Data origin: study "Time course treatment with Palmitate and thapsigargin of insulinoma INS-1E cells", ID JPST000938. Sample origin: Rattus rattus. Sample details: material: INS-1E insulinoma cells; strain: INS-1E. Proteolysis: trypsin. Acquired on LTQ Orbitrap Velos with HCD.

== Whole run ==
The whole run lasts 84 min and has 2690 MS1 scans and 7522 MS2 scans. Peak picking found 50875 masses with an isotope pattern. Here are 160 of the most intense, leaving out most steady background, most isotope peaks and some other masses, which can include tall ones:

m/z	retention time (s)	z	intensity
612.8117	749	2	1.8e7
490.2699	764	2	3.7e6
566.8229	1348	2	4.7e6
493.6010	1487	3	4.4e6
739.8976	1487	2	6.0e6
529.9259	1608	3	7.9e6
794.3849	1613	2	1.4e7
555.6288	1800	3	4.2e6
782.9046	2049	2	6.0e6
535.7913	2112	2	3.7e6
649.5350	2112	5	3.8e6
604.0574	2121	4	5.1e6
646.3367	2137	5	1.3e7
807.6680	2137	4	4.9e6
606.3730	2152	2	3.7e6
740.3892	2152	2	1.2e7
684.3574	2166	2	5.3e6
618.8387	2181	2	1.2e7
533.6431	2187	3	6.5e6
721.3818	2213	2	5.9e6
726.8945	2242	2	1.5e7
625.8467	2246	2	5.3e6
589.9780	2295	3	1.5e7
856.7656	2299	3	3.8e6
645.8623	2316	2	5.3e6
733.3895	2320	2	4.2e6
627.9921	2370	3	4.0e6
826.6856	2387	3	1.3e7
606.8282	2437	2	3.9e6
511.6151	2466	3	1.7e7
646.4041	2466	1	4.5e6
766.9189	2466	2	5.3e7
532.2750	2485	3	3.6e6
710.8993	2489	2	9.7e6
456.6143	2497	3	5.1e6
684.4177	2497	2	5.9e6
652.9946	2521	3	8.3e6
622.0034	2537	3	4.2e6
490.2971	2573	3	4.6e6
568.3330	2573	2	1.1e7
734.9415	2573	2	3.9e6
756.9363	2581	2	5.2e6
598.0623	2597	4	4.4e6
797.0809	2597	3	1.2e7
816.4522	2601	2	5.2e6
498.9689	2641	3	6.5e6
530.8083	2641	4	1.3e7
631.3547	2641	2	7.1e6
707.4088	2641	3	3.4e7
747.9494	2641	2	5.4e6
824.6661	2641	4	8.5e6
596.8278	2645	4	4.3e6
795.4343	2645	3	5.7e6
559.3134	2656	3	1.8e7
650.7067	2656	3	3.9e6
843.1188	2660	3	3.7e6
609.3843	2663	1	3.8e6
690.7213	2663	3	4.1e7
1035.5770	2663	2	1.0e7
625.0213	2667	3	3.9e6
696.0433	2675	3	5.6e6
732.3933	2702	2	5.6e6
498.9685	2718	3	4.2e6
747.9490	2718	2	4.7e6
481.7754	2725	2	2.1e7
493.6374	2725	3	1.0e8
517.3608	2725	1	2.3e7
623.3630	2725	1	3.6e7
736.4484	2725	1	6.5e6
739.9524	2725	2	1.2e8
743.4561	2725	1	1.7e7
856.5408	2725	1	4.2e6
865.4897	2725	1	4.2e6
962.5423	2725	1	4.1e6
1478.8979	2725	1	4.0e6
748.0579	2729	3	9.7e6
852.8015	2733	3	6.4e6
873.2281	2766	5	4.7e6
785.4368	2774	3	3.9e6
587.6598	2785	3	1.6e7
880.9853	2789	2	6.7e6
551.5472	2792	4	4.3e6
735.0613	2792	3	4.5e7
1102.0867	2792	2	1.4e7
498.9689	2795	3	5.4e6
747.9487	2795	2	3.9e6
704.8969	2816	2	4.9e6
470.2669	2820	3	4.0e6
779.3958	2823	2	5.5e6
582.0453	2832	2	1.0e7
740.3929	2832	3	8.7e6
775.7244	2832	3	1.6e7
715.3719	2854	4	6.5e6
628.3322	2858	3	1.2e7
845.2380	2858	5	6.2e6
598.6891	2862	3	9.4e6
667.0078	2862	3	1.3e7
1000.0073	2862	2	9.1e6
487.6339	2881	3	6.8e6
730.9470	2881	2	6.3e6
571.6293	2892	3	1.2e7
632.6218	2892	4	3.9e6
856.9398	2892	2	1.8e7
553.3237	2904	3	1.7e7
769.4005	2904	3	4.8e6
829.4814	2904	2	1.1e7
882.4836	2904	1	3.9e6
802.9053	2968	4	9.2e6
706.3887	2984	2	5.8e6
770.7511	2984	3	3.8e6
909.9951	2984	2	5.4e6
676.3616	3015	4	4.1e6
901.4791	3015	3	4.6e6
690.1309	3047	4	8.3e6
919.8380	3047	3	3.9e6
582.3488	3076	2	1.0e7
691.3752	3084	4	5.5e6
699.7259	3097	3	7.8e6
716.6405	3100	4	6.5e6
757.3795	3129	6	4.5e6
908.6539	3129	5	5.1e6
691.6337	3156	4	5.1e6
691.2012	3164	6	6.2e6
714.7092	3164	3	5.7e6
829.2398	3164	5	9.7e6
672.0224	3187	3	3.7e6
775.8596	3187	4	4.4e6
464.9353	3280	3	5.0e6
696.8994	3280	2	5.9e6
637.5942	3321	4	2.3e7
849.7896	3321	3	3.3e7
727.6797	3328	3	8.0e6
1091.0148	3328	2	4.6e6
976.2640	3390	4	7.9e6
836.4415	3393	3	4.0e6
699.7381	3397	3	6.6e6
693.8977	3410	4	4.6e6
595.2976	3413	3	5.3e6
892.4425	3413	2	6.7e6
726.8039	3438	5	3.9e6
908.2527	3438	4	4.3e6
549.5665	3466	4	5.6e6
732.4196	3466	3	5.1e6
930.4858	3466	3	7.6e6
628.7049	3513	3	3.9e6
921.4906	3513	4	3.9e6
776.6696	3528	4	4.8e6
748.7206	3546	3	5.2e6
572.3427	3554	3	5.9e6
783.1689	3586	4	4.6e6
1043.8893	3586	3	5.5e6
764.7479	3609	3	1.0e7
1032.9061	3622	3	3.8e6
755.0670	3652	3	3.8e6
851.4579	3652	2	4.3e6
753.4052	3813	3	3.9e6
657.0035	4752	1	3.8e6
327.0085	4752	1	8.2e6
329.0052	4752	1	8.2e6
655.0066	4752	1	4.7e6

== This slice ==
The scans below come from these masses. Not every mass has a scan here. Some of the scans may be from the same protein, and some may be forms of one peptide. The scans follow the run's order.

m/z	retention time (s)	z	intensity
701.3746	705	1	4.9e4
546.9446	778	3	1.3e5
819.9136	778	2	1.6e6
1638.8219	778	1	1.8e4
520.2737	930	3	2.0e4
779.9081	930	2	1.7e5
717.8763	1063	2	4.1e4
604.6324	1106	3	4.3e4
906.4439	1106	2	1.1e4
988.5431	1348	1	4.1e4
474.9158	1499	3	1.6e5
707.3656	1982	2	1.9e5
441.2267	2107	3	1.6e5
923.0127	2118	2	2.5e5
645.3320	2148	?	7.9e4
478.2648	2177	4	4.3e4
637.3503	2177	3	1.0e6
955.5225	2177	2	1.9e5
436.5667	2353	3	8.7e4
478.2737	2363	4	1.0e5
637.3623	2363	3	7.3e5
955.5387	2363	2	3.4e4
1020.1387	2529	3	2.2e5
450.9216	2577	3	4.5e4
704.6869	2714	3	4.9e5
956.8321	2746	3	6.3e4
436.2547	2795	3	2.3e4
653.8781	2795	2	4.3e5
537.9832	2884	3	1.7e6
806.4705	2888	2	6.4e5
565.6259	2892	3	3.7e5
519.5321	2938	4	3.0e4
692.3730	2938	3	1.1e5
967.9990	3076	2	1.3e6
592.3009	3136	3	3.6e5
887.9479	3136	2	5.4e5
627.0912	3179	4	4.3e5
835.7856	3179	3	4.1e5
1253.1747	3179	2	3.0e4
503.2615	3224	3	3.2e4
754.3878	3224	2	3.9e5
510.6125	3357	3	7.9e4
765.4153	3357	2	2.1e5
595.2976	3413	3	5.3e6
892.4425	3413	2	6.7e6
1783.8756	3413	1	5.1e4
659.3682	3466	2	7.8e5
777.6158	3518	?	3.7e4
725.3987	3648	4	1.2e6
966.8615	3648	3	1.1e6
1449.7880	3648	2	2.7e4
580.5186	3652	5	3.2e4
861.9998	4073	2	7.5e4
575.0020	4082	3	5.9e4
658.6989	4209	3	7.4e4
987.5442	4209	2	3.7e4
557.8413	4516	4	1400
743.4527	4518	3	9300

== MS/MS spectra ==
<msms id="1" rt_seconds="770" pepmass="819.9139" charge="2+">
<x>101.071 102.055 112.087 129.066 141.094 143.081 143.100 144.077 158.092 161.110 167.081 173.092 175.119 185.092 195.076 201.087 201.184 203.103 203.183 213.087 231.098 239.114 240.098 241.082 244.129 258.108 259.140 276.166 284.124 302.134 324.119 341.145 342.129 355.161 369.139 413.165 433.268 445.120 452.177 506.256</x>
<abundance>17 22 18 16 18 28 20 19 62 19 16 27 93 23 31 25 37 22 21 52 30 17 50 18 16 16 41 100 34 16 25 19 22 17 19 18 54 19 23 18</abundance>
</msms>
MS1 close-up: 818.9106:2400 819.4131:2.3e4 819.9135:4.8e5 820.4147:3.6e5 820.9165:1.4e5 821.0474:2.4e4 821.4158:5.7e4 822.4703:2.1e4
Sequences that fit:
- (itraq8)-QQETAAAETETR: 90%
Source protein: Neurosecretory protein VGF (Vgf, P20156, Rattus norvegicus)
Fragment matches:
276.166	y2+
175.119	y1+
158.092	y1-NH3+
433.268	b1+
259.140	y2-NH3+
284.124	ETA-H2O internal
102.055	Imm-E
506.256	y4+
112.087	Imm-R-NH3
101.071	Imm-Q
244.129	TAA internal
302.134	ETA internal

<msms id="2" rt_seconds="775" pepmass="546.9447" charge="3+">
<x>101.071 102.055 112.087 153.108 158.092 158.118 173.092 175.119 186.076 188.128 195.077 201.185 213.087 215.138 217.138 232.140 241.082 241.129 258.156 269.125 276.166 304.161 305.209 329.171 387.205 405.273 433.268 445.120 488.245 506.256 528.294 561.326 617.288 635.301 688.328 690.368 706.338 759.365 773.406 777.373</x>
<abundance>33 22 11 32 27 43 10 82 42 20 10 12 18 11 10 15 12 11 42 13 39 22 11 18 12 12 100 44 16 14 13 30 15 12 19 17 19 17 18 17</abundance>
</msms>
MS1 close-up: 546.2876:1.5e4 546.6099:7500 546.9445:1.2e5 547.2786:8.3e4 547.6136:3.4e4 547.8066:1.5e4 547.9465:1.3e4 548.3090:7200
Same neutral mass as scan 1, at another charge and at about the same time. Shared peaks include scan 1's b1+, y1+, y2+ and y4+.
Sequences that fit:
- (itraq8)-QQETAAAETETR: 99%
Source protein: Neurosecretory protein VGF (Vgf, P20156, Rattus norvegicus)
Fragment matches:
433.268	b1+
175.119	y1+
258.156	y2-H2O+
276.166	y2+
101.071	Imm-Q
561.326	b2+
158.092	y1-NH3+
102.055	Imm-E
688.328	y6-H2O+
706.338	y6+
773.406	b4-H2O+
759.365	y7-H2O+
690.368	b3+
777.373	y7+
488.245	y4-H2O+
617.288	y5-H2O+
506.256	y4+
387.205	y3-H2O+
635.301	y5+
405.273	a1+
305.209	intact tag
112.087	Imm-R-NH3
173.092	TA internal

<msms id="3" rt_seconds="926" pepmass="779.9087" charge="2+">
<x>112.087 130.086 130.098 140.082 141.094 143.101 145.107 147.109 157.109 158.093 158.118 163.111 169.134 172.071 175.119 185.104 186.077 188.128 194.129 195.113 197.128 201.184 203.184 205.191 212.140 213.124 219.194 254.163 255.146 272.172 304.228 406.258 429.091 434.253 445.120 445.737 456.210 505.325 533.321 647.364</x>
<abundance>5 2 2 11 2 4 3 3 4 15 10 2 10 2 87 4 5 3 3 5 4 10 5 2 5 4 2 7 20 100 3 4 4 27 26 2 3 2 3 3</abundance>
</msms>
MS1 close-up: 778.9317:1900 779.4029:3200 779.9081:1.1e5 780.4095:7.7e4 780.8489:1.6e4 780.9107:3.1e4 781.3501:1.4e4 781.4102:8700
Sequences that fit:
- (itraq8)-EVNGQPVGSDPR: 90%
Source protein: MAGUK p55 subfamily member 2 (Mpp2, D3ZAA9, Rattus norvegicus)
Fragment matches:
272.172	y2+
175.119	y1+
434.253	b1+
255.146	y2-NH3+
158.093	y1-NH3+
169.134	PV-CO internal
254.163	y2-H2O+
112.087	Imm-R-NH3
406.258	a1+
197.128	PV internal
157.109	y1-H2O+
456.210	PVGSD internal
647.364	b3+
533.321	b2+
172.071	NG internal
505.325	a2+

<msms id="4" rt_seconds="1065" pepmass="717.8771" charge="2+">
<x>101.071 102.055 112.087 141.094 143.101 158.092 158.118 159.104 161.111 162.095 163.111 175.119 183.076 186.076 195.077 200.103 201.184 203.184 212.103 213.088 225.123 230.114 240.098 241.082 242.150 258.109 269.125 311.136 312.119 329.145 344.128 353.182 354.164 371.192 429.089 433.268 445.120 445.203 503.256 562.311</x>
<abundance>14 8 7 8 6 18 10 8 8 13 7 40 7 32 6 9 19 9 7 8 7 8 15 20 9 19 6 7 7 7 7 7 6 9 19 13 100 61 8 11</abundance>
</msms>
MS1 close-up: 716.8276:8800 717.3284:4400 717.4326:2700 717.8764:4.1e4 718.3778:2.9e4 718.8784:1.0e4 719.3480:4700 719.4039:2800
Sequences that fit:
- (itraq8)-QELQEAQER: 99%
Source protein: Golgin subfamily A member 2 (Golga2, Q62839, Rattus norvegicus)
Fragment matches:
175.119	y1+
158.092	y1-NH3+
101.071	Imm-Q
433.268	b1+
562.311	b2+
102.055	Imm-E
503.256	y4+
112.087	Imm-R-NH3

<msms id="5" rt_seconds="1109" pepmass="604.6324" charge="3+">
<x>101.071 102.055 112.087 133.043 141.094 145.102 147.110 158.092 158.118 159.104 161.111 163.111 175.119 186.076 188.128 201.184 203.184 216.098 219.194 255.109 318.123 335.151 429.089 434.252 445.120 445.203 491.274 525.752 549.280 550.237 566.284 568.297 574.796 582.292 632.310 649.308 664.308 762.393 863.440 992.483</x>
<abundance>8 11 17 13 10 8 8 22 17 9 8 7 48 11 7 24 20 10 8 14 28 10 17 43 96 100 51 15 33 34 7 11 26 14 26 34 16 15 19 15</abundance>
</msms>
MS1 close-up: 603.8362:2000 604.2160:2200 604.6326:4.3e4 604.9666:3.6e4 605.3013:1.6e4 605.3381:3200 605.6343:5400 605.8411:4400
Sequences that fit:
- (itraq8)-EDDRETLVSQC(cam)R: 99%
Source protein: Anillin, actin binding protein (Anln, A0A8I6AE50, Rattus norvegicus)
Fragment matches:
445.203	y3-H2O+
175.119	y1+
434.252	b1+
649.308	y5+
550.237	y4+
549.280	b2+
318.123	y2-NH3+
632.310	y10++
574.796	y9++
158.092	y1-NH3+
863.440	y7+
112.087	Imm-R-NH3
664.308	b3+
992.483	y8+
762.393	y6+
525.752	b6++
582.292	b7++
133.043	Imm-C(cam)
102.055	Imm-E
216.098	SQ internal
335.151	y2+
101.071	Imm-Q
566.284	y9-NH3++

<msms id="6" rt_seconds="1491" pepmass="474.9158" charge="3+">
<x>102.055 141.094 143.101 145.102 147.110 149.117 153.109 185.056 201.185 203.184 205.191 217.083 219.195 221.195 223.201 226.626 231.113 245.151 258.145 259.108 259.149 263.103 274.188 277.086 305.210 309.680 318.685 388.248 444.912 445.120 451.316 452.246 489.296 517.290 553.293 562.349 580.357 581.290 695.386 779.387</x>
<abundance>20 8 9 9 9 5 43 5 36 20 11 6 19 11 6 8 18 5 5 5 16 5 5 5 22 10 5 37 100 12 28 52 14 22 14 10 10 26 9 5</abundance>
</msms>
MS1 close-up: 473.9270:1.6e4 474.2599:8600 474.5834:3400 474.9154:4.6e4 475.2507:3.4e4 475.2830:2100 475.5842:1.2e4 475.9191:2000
Sequences that fit: unassigned

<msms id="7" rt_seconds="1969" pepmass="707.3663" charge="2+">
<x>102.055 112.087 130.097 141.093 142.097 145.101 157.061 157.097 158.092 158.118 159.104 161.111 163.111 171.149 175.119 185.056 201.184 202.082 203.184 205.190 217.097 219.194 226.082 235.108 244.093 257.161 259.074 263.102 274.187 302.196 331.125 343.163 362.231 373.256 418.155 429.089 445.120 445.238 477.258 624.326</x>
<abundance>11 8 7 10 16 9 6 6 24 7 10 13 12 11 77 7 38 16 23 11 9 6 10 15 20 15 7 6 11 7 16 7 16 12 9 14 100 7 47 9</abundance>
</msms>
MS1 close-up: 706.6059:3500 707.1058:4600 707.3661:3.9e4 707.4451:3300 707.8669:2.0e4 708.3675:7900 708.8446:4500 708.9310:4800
Sequences that fit:
- (itraq8)-GDFSSNEVVR: 99%
Source protein: FERM domain containing 4A (Frmd4a, A0A8I6AR03, Rattus norvegicus)
Fragment matches:
175.119	y1+
477.258	b2+
158.092	y1-NH3+
362.231	b1+
331.125	SNE internal
257.161	y2-NH3+
373.256	y3+
274.187	y2+
102.055	Imm-E
624.326	b3+
418.155	SSNE internal
112.087	Imm-R-NH3
343.163	NEV internal

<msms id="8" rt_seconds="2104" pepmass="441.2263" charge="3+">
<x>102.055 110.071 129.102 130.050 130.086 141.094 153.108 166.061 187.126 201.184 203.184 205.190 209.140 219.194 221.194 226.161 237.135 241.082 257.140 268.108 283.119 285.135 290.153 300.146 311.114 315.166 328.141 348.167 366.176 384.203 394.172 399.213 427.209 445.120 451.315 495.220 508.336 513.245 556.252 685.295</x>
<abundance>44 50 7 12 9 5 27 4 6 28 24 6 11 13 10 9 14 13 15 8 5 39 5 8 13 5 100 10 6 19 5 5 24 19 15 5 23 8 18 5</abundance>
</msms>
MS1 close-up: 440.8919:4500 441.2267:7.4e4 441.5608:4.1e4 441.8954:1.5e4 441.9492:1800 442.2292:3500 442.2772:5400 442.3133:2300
Sequences that fit: unknown

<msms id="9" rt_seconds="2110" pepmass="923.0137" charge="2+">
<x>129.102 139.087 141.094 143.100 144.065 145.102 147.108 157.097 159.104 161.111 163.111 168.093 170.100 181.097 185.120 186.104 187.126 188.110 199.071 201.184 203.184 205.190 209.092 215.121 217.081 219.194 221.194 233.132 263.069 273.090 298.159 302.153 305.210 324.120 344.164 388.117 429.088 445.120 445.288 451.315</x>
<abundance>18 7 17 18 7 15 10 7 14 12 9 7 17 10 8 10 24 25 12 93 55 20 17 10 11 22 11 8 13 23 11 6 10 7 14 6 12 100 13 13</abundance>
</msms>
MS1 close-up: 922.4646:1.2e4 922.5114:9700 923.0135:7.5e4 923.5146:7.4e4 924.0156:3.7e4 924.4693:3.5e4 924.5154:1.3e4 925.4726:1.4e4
Sequences that fit:
- (itraq8)-DQTIVDPFSSK(itraq8): 60%
- none of these: 40%
Source protein: Structural maintenance of chromosomes protein 3 (Smc3, P97690, Rattus norvegicus), if the peptide is right
Fragment matches:
451.315	y1+
305.210	intact tag

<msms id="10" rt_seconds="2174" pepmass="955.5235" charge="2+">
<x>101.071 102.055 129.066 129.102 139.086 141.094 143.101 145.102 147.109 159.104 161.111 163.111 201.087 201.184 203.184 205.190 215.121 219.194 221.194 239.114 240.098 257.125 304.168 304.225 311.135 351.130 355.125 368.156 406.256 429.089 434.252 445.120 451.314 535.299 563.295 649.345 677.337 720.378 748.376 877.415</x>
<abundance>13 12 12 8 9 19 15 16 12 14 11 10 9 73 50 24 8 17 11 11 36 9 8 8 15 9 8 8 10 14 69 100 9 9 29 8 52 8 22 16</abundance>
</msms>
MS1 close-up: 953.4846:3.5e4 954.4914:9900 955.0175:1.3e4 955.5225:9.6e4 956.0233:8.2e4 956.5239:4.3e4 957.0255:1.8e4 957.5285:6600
Sequences that fit:
- (itraq8)-EENAEQQALAAK(itraq8): 99%
Source protein: Structural maintenance of chromosomes protein 3 (Smc3, P97690, Rattus norvegicus)
Fragment matches:
434.252	b1+
677.337	b3+
563.295	b2+
748.376	b4+
877.415	b5+
101.071	Imm-Q
102.055	Imm-E
406.256	a1+
451.314	y1+
535.299	a2+
720.378	a4+
649.345	a3+

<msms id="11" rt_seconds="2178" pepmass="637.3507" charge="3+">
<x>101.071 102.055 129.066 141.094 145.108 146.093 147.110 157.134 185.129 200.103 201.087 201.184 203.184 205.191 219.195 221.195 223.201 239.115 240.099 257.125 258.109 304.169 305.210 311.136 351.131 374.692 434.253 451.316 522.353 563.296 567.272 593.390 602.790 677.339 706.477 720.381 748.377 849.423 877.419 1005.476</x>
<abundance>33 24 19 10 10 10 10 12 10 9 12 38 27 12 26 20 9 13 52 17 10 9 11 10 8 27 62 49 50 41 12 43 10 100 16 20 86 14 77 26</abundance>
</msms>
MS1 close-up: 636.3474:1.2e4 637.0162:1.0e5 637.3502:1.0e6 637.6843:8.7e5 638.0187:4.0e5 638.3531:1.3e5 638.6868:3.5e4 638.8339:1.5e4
Same neutral mass as scan 10, at another charge and at about the same time. Shared peaks include that scan's b1+, b2+, b3+, b4+, b5+ and y1+.
Sequences that fit:
- (itraq8)-EENAEQQALAAK(itraq8): 99%
Source protein: Structural maintenance of chromosomes protein 3 (Smc3, P97690, Rattus norvegicus)
Fragment matches:
677.339	b3+
748.377	b4+
877.419	b5+
434.253	b1+
240.099	EQ-H2O internal
522.353	y2+
451.316	y1+
593.390	y3+
563.296	b2+
101.071	Imm-Q
1005.476	b6+
102.055	Imm-E
720.381	a4+
257.125	QQ internal
706.477	y4+
849.423	a5+
157.134	AL-CO internal
201.087	AE internal
305.210	intact tag
185.129	AL internal
258.109	EQ internal
200.103	QA internal

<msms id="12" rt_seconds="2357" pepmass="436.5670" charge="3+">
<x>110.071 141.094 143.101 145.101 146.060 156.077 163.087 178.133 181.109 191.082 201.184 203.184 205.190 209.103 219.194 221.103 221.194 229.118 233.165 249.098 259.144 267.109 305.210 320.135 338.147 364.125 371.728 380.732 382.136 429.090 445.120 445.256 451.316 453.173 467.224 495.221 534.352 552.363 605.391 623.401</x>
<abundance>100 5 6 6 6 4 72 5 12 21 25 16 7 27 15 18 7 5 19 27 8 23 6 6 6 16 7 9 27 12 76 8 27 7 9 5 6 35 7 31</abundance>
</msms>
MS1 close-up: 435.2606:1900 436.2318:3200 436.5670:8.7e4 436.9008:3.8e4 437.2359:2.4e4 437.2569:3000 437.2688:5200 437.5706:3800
Sequences that fit: no peptide assigned

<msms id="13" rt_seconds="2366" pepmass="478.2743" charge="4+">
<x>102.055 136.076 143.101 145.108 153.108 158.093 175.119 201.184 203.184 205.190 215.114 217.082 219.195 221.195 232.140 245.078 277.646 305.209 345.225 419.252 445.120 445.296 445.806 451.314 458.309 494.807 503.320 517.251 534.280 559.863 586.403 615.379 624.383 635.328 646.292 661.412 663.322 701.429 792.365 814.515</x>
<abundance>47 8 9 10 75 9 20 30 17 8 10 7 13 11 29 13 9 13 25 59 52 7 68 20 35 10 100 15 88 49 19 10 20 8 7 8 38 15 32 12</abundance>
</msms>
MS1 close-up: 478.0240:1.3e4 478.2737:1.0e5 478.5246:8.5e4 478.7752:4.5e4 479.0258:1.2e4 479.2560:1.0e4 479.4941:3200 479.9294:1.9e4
Sequences that fit:
- (itraq8)-NDEELN(deam)K(itraq8)LLGR: 99%
Source protein: Histone H2A type 1-C (P0C169, Rattus norvegicus) (or a close relative)
Fragment matches:
503.320	y6++
534.280	b2+
445.806	y5++
419.252	b1+
559.863	y7++
102.055	Imm-E
663.322	b3+
458.309	y4+
792.365	b4+
232.140	y2+
345.225	y3+
175.119	y1+
624.383	y8++
517.251	b2-NH3+
245.078	DE internal
305.209	intact tag
215.114	y2-NH3+
615.379	y8-H2O++
494.807	y6-NH3++
158.093	y1-NH3+
635.328	a3+
661.412	LN(deam)K(itraq8) internal
646.292	b3-NH3+
217.082	DE-CO internal

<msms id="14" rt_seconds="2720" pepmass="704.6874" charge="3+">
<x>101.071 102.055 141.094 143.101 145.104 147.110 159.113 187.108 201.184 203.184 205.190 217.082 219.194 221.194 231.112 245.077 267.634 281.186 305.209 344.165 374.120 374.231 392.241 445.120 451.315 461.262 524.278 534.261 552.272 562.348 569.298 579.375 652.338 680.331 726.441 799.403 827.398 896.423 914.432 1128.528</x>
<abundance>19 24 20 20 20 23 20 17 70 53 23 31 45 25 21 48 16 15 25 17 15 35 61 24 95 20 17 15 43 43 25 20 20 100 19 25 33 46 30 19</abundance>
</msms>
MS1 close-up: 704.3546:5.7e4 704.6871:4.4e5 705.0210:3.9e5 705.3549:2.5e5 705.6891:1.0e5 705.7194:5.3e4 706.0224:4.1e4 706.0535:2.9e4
Sequences that fit:
- (itraq8)-SC(cam)QFSVDEEFQK(itraq8): 99%
Source protein: Transcription initiation factor IIE subunit beta (Gtf2e2, D3ZCP9, Rattus norvegicus)
Fragment matches:
680.331	b3+
451.315	y1+
392.241	b1+
245.077	DE internal
896.423	b5-H2O+
552.272	b2+
562.348	y2-NH3+
827.398	b4+
217.082	DE-CO internal
914.432	b5+
799.403	a4+
305.209	intact tag
102.055	Imm-E
579.375	y2+
652.338	a3+
159.113	SV-CO internal
101.071	Imm-Q
1128.528	b7+
726.441	y3+
524.278	a2+
187.108	SV internal
374.120	DEE internal
534.261	b2-H2O+

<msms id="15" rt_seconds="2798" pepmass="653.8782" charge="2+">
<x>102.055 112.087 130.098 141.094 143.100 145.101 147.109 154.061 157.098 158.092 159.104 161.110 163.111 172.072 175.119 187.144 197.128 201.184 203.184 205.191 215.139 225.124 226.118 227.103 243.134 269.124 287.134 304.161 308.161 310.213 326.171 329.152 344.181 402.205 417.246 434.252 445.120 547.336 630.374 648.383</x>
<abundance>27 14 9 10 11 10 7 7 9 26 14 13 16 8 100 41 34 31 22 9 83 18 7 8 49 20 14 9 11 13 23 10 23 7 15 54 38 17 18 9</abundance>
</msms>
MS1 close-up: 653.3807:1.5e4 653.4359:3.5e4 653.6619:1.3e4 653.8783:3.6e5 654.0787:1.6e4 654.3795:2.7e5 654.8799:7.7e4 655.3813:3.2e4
Sequences that fit:
- (itraq8)-ELTLEIER: 90%
Source protein: Filamin-A-interacting protein 1 (Filip1, Q8K4T4, Rattus norvegicus)
Fragment matches:
175.119	y1+
434.252	b1+
102.055	Imm-E
158.092	y1-NH3+
326.171	TLE-H2O internal
344.181	TLE internal
630.374	b3-H2O+
547.336	b2+
417.246	y3+
287.134	y2-NH3+
112.087	Imm-R-NH3
304.161	y2+
648.383	b3+

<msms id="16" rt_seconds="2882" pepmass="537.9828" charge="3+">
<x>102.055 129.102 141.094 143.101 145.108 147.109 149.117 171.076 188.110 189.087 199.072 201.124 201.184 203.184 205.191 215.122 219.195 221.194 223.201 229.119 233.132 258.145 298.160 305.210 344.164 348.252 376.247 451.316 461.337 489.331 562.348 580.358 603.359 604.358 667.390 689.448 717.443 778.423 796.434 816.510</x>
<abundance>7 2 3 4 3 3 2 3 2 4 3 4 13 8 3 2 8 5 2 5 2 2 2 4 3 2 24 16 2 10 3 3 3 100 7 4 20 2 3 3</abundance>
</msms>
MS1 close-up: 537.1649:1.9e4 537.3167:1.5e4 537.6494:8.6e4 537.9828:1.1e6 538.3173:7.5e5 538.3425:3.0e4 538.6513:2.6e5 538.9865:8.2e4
Sequences that fit:
- (itraq8)-ALDIVESEK(itraq8): 99%
Source protein: Exportin-5 (Xpo5, A0A8I6AKL8, Rattus norvegicus)
Fragment matches:
604.358	b3+
376.247	b1+
717.443	b4+
451.316	y1+
489.331	b2+
102.055	Imm-E
667.390	y3+
229.119	LD internal
689.448	a4+
201.124	LD-CO internal
305.210	intact tag
580.358	y2+
816.510	b5+
562.348	y2-H2O+
796.434	y4+
778.423	y4-H2O+
461.337	a2+
348.252	a1+

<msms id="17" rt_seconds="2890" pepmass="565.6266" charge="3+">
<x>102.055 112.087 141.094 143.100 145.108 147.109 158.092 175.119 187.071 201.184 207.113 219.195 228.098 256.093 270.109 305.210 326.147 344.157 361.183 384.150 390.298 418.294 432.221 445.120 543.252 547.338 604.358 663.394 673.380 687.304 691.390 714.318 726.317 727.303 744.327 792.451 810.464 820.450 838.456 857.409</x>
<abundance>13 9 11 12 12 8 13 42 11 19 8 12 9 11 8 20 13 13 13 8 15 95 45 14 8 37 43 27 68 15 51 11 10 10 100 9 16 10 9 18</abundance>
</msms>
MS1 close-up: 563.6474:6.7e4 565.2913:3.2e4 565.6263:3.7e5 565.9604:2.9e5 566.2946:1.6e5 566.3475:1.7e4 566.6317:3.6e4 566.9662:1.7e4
Sequences that fit:
- (itraq8)-LEGSFLGGSE(-h2o)AGER: 45%
- (itraq8)-LEGSFLGGS(-h2o)EAGER: 40%
Source protein: Neurosecretory protein VGF (Vgf, P20156, Rattus norvegicus)
Fragment matches (first sequence):
744.327	y8+
418.294	b1+
673.380	b4-H2O+
691.390	b4+
432.221	y4+
604.358	b3+
175.119	y1+
547.338	b2+
663.394	a4+
305.210	intact tag
857.409	y9+
810.464	a5+
390.298	a1+
687.304	y7+
158.092	y1-NH3+
102.055	Imm-E
361.183	y3+
344.157	y7++
187.071	EG internal
256.093	GSE(-h2o) internal
726.317	y8-H2O+
727.303	y8-NH3+
820.450	b5-H2O+
112.087	Imm-R-NH3
838.456	b5+
270.109	SE(-h2o)A internal
543.252	y5+

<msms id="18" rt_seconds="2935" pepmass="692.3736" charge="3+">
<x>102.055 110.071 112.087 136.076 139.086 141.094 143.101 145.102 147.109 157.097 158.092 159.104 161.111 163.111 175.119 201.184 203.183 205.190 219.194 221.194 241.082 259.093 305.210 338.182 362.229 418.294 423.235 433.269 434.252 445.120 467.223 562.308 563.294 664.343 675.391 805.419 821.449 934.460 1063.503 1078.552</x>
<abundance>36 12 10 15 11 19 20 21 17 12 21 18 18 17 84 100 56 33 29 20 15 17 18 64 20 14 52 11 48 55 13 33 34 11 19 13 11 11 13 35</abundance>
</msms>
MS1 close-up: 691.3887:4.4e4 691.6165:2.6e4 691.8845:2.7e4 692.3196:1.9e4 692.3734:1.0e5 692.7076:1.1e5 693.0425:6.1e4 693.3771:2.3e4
Sequences that fit:
- (itraq8)-EEELEELK(itraq8)EYR: 99%
Source protein: NEFA-interacting nuclear protein NIP30 (Psme3ip1, Q6AY90, Rattus norvegicus)
Fragment matches:
175.119	y1+
338.182	y2+
434.252	b1+
102.055	Imm-E
563.294	b2+
158.092	y1-NH3+
305.210	intact tag
136.076	Imm-Y
467.223	y3+
1063.503	b6+
805.419	b4+
934.460	b5+
664.343	a3+
112.087	Imm-R-NH3

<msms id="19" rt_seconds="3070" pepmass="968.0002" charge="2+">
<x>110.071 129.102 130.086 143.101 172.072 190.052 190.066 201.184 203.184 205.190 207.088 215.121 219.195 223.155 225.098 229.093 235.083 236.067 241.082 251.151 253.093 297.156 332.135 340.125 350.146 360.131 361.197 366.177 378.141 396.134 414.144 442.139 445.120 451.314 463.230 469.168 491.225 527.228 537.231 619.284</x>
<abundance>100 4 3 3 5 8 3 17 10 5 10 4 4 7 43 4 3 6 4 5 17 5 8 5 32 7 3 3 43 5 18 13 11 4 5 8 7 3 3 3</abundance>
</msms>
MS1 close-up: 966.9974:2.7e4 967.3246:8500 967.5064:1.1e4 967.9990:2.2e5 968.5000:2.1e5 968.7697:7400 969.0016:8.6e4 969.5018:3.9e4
Sequences that fit:
- (ac)-M(ox)DHLQEGNGIFALK(itraq8): 60%
- none of these: 40%
Source protein: Serpin B6 (Serpinb6a, A0ABK0LM84, Rattus norvegicus), if the peptide is right
Fragment matches:
110.071	Imm-H
378.141	b3-CH4SO+
414.144	a3+
442.139	b3+
190.052	b1+
491.225	b4-CH4SO+
241.082	b2-CH4SO+
229.093	GNG internal
451.314	y1+
366.177	DHL internal
619.284	b5-CH4SO+
537.231	b4-H2O+

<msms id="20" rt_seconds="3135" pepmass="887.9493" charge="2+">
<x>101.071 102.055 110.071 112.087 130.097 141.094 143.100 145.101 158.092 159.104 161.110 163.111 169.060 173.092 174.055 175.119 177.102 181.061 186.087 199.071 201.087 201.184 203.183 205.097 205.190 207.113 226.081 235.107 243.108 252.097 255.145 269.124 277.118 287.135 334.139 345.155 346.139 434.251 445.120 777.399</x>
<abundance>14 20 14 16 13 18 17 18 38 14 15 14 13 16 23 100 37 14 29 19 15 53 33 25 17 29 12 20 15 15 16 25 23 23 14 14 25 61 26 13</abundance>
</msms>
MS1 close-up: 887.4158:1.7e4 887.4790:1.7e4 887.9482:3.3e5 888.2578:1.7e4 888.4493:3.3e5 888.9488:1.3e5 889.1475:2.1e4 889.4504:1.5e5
Sequences that fit:
- (itraq8)-ETGQGFESFLAER: 90%
Source protein: RNA helicase (Mov10, A6K3P8, Rattus norvegicus)
Fragment matches:
175.119	y1+
434.251	b1+
158.092	y1-NH3+
287.135	y2-NH3+
102.055	Imm-E
112.087	Imm-R-NH3
243.108	GQG internal
334.139	GFE internal
101.071	Imm-Q
777.399	b5+

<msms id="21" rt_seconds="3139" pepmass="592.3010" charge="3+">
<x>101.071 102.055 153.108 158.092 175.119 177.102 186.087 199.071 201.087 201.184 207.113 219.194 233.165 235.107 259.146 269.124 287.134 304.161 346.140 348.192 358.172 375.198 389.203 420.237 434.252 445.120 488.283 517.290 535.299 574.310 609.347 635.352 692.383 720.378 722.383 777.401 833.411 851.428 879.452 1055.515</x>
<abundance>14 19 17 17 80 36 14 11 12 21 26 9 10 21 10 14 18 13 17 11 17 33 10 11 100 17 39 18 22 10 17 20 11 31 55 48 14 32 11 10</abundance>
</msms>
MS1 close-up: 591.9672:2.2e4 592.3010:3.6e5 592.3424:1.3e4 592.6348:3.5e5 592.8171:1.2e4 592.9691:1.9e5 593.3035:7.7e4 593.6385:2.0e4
The same neutral mass as scan 20, in a different charge state and at about the same time. Shared peaks include that scan's b1+, b5+ and y1+.
Sequences that fit:
- (itraq8)-ETGQGFESFLAER: 99%
Source protein: RNA helicase (Mov10, A6K3P8, Rattus norvegicus)
Fragment matches:
434.252	b1+
175.119	y1+
722.383	y6+
777.401	b5+
488.283	y4+
375.198	y3+
851.428	y7+
720.378	b4+
207.113	SF-CO internal
535.299	b2+
235.107	SF internal
635.352	y5+
102.055	Imm-E
517.290	b2-H2O+
287.134	y2-NH3+
158.092	y1-NH3+
358.172	y3-NH3+
186.087	GQ internal
101.071	Imm-Q
833.411	y7-H2O+
304.161	y2+
201.087	AE internal
348.192	SFL internal
692.383	a4+
574.310	b3-H2O+
1055.515	y9+

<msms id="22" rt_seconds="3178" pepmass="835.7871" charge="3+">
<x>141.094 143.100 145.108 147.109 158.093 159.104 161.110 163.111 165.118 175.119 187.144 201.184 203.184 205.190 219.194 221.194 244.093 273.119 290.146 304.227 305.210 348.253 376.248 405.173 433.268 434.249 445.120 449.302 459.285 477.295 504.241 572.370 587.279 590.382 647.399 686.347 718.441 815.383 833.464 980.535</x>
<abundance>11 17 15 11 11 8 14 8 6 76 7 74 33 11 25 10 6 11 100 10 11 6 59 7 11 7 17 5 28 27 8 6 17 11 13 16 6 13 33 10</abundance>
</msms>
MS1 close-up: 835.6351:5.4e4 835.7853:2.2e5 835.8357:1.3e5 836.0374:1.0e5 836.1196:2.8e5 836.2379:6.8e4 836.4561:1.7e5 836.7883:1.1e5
Sequences that fit:
- (itraq8)-ATIGADFLTK(itraq8)EVM(ox)VDDR: 99%
Source protein: Ras-related protein Rab-7a (Rab7a, P09527, Rattus norvegicus)
Fragment matches:
290.146	y2+
175.119	y1+
376.248	b1+
833.464	b6+
459.285	b2-H2O+
477.295	b2+
587.279	y5-CH4SO+
686.347	y6-CH4SO+
815.383	y7-CH4SO+
647.399	b4+
273.119	y2-NH3+
158.093	y1-NH3+
305.210	intact tag
590.382	b3+
980.535	b7+
504.241	y4+
405.173	y3+
348.253	a1+
718.441	b5+
572.370	b3-H2O+
244.093	GAD internal
449.302	a2+

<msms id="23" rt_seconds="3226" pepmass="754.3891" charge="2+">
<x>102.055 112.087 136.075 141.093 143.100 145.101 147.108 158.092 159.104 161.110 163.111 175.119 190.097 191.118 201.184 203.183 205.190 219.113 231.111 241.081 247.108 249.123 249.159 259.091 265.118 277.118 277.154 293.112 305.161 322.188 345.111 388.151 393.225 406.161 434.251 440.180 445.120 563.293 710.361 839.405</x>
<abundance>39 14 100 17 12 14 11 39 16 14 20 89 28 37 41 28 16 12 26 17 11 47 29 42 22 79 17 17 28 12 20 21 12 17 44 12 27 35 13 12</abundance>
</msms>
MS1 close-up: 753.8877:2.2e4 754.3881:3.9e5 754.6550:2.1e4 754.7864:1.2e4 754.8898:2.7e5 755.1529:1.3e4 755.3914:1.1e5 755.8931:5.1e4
Sequences that fit:
- (itraq8)-EEFEYIAFR: 99%
Source protein: Endoplasmic reticulum junction formation protein lunapark (Lnpk, A6HMC2, Rattus norvegicus)
Fragment matches:
136.075	Imm-Y
175.119	y1+
434.251	b1+
102.055	Imm-E
158.092	y1-NH3+
563.293	b2+
305.161	y2-NH3+
388.151	EFE-H2O internal
406.161	EFE internal
112.087	Imm-R-NH3
710.361	b3+
393.225	y3+
322.188	y2+
839.405	b4+
440.180	FEY internal

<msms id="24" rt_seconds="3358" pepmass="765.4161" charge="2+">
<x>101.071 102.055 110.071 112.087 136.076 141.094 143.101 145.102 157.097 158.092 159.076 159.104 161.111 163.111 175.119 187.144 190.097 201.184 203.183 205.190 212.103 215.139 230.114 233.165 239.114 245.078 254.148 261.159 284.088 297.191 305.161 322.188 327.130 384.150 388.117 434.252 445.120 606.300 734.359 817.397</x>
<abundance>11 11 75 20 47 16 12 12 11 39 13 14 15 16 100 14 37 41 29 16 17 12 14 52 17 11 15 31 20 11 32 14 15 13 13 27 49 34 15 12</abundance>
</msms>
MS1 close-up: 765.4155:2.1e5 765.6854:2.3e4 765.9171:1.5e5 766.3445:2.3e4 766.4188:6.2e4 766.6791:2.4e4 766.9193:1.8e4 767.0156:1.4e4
Sequences that fit:
- (itraq8)-EGDAGTIFLFR: 99%
Source protein: DUF155 domain-containing protein (Rmnd1, Q1W176, Rattus norvegicus)
Fragment matches:
175.119	y1+
158.092	y1-NH3+
606.300	b3+
305.161	y2-NH3+
434.252	b1+
112.087	Imm-R-NH3
212.103	AGT-H2O internal
734.359	b5+
230.114	AGT internal
322.188	y2+
817.397	b6-H2O+
102.055	Imm-E

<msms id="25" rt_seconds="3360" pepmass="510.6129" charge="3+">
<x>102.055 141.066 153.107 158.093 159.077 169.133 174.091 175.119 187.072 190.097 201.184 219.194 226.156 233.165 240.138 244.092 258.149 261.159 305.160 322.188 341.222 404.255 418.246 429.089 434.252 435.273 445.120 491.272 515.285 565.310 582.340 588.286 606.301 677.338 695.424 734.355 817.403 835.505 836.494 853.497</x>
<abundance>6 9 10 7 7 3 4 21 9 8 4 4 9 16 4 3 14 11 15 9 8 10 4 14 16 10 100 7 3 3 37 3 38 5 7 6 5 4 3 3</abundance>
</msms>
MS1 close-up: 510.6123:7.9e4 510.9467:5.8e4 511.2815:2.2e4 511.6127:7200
Same neutral mass as scan 24, at another charge and at about the same time. Recurring here: that scan's b1+, b3+, b5+, y1+ and y2+.
Sequences that fit:
- (itraq8)-EGDAGTIFLFR: 99%
Source protein: DUF155 domain-containing protein (Rmnd1, Q1W176, Rattus norvegicus)
Fragment matches:
606.301	b3+
582.340	y4+
175.119	y1+
434.252	b1+
233.165	IF-CO internal
305.160	y2-NH3+
261.159	IF internal
435.273	y3+
141.066	GT-H2O internal
187.072	DA internal
322.188	y2+
158.093	y1-NH3+
491.272	b2+
695.424	y5+
159.077	GT internal
734.355	b5+
102.055	Imm-E
677.338	b4+
817.403	b6-H2O+
418.246	y3-NH3+
588.286	b3-H2O+
565.310	y4-NH3+
853.497	y7+
244.092	GDA internal

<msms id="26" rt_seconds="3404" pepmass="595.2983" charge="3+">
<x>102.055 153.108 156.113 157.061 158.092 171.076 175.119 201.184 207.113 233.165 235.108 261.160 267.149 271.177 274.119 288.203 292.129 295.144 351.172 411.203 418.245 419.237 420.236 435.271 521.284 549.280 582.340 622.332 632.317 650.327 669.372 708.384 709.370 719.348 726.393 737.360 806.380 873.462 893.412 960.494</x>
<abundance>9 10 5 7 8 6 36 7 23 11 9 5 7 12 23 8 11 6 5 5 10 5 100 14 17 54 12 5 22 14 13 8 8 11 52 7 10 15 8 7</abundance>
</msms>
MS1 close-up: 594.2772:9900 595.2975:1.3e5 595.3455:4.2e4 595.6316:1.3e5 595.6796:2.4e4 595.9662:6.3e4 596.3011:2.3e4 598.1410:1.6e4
Sequences that fit:
- (itraq8)-DETSSSFGSFFLR: 99%
Source protein: Leucine-rich PPR motif-containing protein, mitochondrial (Lrpprc, Q5SGE0, Rattus norvegicus)
Fragment matches:
420.236	b1+
549.280	b2+
726.393	y6+
175.119	y1+
274.119	SFG-H2O internal
207.113	SF-CO internal
632.317	b3-H2O+
521.284	a2+
873.462	y7+
435.271	y3+
650.327	b3+
669.372	y5+
271.177	y2-NH3+
582.340	y4+
292.129	SFG internal
719.348	b4-H2O+
233.165	FL-CO internal
806.380	b5-H2O+
418.245	y3-NH3+
102.055	Imm-E
235.108	SF internal
158.092	y1-NH3+
893.412	b6-H2O+
288.203	y2+
708.384	y6-H2O+
709.370	y6-NH3+
960.494	y8+
267.149	FF-CO internal
737.360	b4+
295.144	FF internal
261.160	FL internal
622.332	a3+

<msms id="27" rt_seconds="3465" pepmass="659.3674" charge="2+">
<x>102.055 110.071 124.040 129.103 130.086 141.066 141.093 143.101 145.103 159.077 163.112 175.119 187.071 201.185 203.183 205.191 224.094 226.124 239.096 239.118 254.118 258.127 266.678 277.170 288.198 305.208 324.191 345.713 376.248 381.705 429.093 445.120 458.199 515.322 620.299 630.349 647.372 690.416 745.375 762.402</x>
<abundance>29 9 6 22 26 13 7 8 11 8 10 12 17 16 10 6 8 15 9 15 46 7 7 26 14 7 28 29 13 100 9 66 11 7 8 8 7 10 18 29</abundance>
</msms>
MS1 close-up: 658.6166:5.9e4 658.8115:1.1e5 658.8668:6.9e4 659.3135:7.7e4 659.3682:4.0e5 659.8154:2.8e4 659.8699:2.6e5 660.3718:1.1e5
Sequences that fit: not identified

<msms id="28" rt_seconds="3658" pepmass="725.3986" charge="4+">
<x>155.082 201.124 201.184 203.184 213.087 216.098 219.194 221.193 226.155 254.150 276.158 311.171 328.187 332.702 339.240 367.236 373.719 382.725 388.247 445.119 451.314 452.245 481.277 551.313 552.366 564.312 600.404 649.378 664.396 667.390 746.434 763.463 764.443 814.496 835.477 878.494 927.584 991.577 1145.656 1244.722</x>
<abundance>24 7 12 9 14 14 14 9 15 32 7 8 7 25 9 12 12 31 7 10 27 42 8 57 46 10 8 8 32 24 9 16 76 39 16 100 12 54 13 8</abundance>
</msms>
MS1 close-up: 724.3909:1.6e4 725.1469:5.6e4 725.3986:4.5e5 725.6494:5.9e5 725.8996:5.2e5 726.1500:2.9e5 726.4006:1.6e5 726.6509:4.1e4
Sequences that fit:
- (itraq8)-M(ox)VLVDLPGVINTVTSGM(ox)APDTK(itraq8): 99%
Source protein: Dynamin-like GTPase OPA1, mitochondrial (Opa1, Q2TA68, Rattus norvegicus)
Fragment matches:
878.494	b5+
764.443	y4+
551.313	b2+
991.577	b6+
552.366	y2+
452.245	b1+
814.496	b5-CH4SO+
664.396	b3+
254.150	PGV internal
382.725	y4++
451.314	y1+
155.082	PG internal
667.390	y3+
763.463	b4+
835.477	y5+
213.087	PD internal
216.098	NT internal
1145.656	b8+
367.236	LPGV internal
927.584	b6-CH4SO+
373.719	y4-H2O++
746.434	y4-H2O+
1244.722	b9+
481.277	PGVIN internal
649.378	y3-H2O+
600.404	b3-CH4SO+
328.187	LVD internal
201.124	TV internal

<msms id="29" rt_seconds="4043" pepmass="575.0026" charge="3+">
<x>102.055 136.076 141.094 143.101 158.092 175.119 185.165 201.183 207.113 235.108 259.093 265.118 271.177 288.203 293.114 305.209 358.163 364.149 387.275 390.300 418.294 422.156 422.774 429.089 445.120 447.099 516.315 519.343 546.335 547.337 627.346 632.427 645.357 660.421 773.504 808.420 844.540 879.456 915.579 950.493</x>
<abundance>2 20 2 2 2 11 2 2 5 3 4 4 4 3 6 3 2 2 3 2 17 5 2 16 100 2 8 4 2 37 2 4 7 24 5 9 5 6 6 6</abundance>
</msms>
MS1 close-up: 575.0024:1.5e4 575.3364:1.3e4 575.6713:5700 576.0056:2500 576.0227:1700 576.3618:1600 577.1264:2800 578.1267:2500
Sequences that fit:
- (itraq8)-LELLAAYEEVIR: 99%
Source protein: Drebrin (Dbn1, Q07266, Rattus norvegicus)
Fragment matches:
547.337	b2+
660.421	b3+
136.076	Imm-Y
418.294	b1+
175.119	y1+
808.420	y6+
516.315	y4+
645.357	y5+
879.456	y7+
950.493	y8+
293.114	YE internal
915.579	b6+
773.504	b4+
422.156	YEE internal
207.113	AY-CO internal
844.540	b5+
271.177	y2-NH3+
519.343	a2+
259.093	EE internal
265.118	YE-CO internal
632.427	a3+
387.275	y3+
235.108	AY internal
305.209	intact tag
288.203	y2+
358.163	EEV internal
158.092	y1-NH3+
627.346	y5-H2O+
364.149	AYE internal
102.055	Imm-E
390.300	a1+

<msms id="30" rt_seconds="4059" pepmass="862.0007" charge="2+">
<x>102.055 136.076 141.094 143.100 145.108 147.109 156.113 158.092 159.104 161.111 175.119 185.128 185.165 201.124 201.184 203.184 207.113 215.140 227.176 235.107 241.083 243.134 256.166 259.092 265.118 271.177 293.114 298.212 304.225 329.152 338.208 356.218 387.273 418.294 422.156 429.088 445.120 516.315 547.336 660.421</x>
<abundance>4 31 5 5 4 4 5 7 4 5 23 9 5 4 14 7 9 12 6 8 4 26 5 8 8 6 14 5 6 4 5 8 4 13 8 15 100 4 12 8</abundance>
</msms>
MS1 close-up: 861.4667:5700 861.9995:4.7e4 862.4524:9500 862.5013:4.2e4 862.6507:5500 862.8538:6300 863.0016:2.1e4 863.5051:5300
Same neutral mass as scan 29, in a different charge state and at about the same time. Shared peaks include that scan's b1+, b2+, b3+, y1+, y3+ and y4+.
Sequences that fit:
- (itraq8)-LELLAAYEEVIR: 99%
Source protein: Drebrin (Dbn1, Q07266, Rattus norvegicus)
Fragment matches:
136.076	Imm-Y
175.119	y1+
418.294	b1+
547.336	b2+
660.421	b3+
356.218	ELL internal
422.156	YEE internal
158.092	y1-NH3+
271.177	y2-NH3+
256.166	LAA internal
298.212	LLA internal
338.208	ELL-H2O internal
102.055	Imm-E
387.273	y3+
516.315	y4+

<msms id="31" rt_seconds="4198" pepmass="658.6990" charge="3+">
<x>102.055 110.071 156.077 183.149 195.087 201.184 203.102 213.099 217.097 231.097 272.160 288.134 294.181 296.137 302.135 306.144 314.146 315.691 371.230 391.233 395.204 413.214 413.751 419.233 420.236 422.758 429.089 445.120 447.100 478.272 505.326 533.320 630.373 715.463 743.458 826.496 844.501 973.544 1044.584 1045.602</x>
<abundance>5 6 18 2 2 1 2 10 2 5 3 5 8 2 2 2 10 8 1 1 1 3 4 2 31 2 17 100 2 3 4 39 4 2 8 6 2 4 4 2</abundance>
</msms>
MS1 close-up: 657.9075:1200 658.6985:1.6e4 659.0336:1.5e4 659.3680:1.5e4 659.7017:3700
Sequences that fit:
- (itraq8)-DLPITEAVFSALVTGH: 99%
Source protein: Leucine-rich PPR motif-containing protein, mitochondrial (Lrpprc, Q5SGE0, Rattus norvegicus)
Fragment matches:
533.320	b2+
420.236	b1+
156.077	y1+
314.146	y3+
213.099	y2+
743.458	b4+
110.071	Imm-H
826.496	b5-H2O+
102.055	Imm-E
288.134	FSA-H2O internal
231.097	TE internal
505.326	a2+
630.373	b3+
973.544	b6+
1044.584	b7+
272.160	SAL internal
413.214	y4+
302.135	TEA internal
195.087	y2-H2O+
844.501	b5+
715.463	a4+
419.233	FSAL internal
203.102	TE-CO internal
306.144	FSA internal
296.137	y3-H2O+
1045.602	b7+ 13C
395.204	y4-H2O+
371.230	SALV internal

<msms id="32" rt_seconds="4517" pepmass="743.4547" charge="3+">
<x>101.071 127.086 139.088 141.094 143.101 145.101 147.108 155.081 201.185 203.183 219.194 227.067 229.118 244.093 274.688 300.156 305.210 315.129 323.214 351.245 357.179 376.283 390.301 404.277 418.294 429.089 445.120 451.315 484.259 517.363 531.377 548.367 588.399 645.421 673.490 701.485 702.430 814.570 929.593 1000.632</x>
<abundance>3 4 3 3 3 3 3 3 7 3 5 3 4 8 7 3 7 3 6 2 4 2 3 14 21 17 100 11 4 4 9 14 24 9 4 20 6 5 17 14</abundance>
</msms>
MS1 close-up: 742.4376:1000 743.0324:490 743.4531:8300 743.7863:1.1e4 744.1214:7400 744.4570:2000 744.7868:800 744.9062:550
Sequences that fit:
- (itraq8)-ILGIIDAIQDAVGPPK(itraq8): 99%
Source protein: E3 ubiquitin-protein ligase CBL-B (Cblb, Q8K4S7, Rattus norvegicus)
Fragment matches:
588.399	b3+
418.294	b1+
701.485	b4+
929.593	b6+
548.367	y2+
1000.632	b7+
451.315	y1+
531.377	b2+
645.421	y3+
244.093	QD internal
274.688	y2++
305.210	intact tag
323.214	y3++
814.570	b5+
357.179	IQD internal
229.118	ID internal
673.490	a4+
127.086	GP-CO internal
101.071	Imm-Q
390.301	a1+
300.156	IDA internal
315.129	QDA internal
155.081	GP internal

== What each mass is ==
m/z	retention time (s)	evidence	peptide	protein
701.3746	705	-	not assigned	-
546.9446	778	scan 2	(itraq8)-QQETAAAETETR	Vgf
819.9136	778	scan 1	(itraq8)-QQETAAAETETR	Vgf
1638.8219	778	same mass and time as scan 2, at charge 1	(itraq8)-QQETAAAETETR	Vgf
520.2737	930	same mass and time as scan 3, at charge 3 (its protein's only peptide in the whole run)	(itraq8)-EVNGQPVGSDPR	Mpp2 (rests on one peptide)
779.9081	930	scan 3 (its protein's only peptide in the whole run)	(itraq8)-EVNGQPVGSDPR	Mpp2 (rests on one peptide)
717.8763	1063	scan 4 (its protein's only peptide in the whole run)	(itraq8)-QELQEAQER	Golga2 (rests on one peptide)
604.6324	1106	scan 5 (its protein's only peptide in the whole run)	(itraq8)-EDDRETLVSQC(cam)R	Anln (rests on one peptide)
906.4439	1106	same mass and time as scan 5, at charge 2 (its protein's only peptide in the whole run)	(itraq8)-EDDRETLVSQC(cam)R	Anln (rests on one peptide)
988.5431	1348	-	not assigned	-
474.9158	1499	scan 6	not assigned	-
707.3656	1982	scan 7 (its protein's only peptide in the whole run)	(itraq8)-GDFSSNEVVR	Frmd4a (rests on one peptide)
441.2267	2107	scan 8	not assigned	-
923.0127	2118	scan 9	(itraq8)-DQTIVDPFSSK(itraq8) (uncertain)	Smc3, if the peptide is right
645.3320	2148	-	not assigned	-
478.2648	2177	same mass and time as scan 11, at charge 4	(itraq8)-EENAEQQALAAK(itraq8)	Smc3
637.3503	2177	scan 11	(itraq8)-EENAEQQALAAK(itraq8)	Smc3
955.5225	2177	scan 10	(itraq8)-EENAEQQALAAK(itraq8)	Smc3
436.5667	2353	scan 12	not assigned	-
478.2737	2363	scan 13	(itraq8)-NDEELN(deam)K(itraq8)LLGR	Histone H2A type 1-C (P0C169) (or a close relative)
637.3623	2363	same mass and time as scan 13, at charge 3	(itraq8)-NDEELN(deam)K(itraq8)LLGR	Histone H2A type 1-C (P0C169) (or a close relative)
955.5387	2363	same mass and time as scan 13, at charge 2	(itraq8)-NDEELN(deam)K(itraq8)LLGR	Histone H2A type 1-C (P0C169) (or a close relative)
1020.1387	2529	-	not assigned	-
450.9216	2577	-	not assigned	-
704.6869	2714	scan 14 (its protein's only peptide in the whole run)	(itraq8)-SC(cam)QFSVDEEFQK(itraq8)	Gtf2e2 (rests on one peptide)
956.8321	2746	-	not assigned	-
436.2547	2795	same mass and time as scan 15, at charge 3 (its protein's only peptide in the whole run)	(itraq8)-ELTLEIER	Filip1 (rests on one peptide)
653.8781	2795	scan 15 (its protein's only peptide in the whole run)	(itraq8)-ELTLEIER	Filip1 (rests on one peptide)
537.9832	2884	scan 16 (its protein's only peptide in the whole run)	(itraq8)-ALDIVESEK(itraq8)	Xpo5 (rests on one peptide)
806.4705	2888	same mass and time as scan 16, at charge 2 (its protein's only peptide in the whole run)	(itraq8)-ALDIVESEK(itraq8)	Xpo5 (rests on one peptide)
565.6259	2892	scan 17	(itraq8)-LEGSFLGGSE(-h2o)AGER (site uncertain)	Vgf
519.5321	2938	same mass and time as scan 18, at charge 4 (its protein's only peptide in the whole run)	(itraq8)-EEELEELK(itraq8)EYR	Psme3ip1 (rests on one peptide)
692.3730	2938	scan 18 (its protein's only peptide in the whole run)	(itraq8)-EEELEELK(itraq8)EYR	Psme3ip1 (rests on one peptide)
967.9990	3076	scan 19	(ac)-M(ox)DHLQEGNGIFALK(itraq8) (uncertain)	Serpinb6a, if the peptide is right
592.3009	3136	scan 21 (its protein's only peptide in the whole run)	(itraq8)-ETGQGFESFLAER	Mov10 (rests on one peptide)
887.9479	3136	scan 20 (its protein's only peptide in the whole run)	(itraq8)-ETGQGFESFLAER	Mov10 (rests on one peptide)
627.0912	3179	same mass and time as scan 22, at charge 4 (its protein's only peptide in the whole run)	(itraq8)-ATIGADFLTK(itraq8)EVM(ox)VDDR	Rab7a (rests on one peptide)
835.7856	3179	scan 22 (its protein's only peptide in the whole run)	(itraq8)-ATIGADFLTK(itraq8)EVM(ox)VDDR	Rab7a (rests on one peptide)
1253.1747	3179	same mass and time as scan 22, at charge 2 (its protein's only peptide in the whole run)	(itraq8)-ATIGADFLTK(itraq8)EVM(ox)VDDR	Rab7a (rests on one peptide)
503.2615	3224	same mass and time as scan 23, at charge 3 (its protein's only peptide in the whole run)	(itraq8)-EEFEYIAFR	Lnpk (rests on one peptide)
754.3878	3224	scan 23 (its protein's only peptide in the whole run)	(itraq8)-EEFEYIAFR	Lnpk (rests on one peptide)
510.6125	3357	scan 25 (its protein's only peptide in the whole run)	(itraq8)-EGDAGTIFLFR	Rmnd1 (rests on one peptide)
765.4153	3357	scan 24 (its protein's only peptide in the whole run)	(itraq8)-EGDAGTIFLFR	Rmnd1 (rests on one peptide)
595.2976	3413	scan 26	(itraq8)-DETSSSFGSFFLR	Lrpprc
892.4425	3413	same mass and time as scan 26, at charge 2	(itraq8)-DETSSSFGSFFLR	Lrpprc
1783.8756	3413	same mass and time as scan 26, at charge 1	(itraq8)-DETSSSFGSFFLR	Lrpprc
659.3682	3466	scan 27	not assigned	-
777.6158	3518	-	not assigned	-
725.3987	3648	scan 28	(itraq8)-M(ox)VLVDLPGVINTVTSGM(ox)APDTK(itraq8)	Opa1
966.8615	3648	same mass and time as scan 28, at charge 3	(itraq8)-M(ox)VLVDLPGVINTVTSGM(ox)APDTK(itraq8)	Opa1
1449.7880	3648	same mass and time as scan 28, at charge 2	(itraq8)-M(ox)VLVDLPGVINTVTSGM(ox)APDTK(itraq8)	Opa1
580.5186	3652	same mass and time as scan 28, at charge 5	(itraq8)-M(ox)VLVDLPGVINTVTSGM(ox)APDTK(itraq8)	Opa1
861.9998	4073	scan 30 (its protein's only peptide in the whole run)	(itraq8)-LELLAAYEEVIR	Dbn1 (rests on one peptide)
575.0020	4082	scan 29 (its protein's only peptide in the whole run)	(itraq8)-LELLAAYEEVIR	Dbn1 (rests on one peptide)
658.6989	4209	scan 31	(itraq8)-DLPITEAVFSALVTGH	Lrpprc
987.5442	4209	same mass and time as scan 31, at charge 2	(itraq8)-DLPITEAVFSALVTGH	Lrpprc
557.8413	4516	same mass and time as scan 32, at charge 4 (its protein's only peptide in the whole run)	(itraq8)-ILGIIDAIQDAVGPPK(itraq8)	Cblb (rests on one peptide)
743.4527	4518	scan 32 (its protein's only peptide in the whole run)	(itraq8)-ILGIIDAIQDAVGPPK(itraq8)	Cblb (rests on one peptide)

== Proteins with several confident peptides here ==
- Scans 1, 2 and 17: 2 peptides of Neurosecretory protein VGF (Vgf, P20156, Rattus norvegicus). These scans cover residues 180-191 and 285-298 of its 617 residues.
- Scans 26 and 31: 2 peptides of Leucine-rich PPR motif-containing protein, mitochondrial (Lrpprc, Q5SGE0, Rattus norvegicus). These scans cover residues 226-241 and 365-377 of its 1392 residues.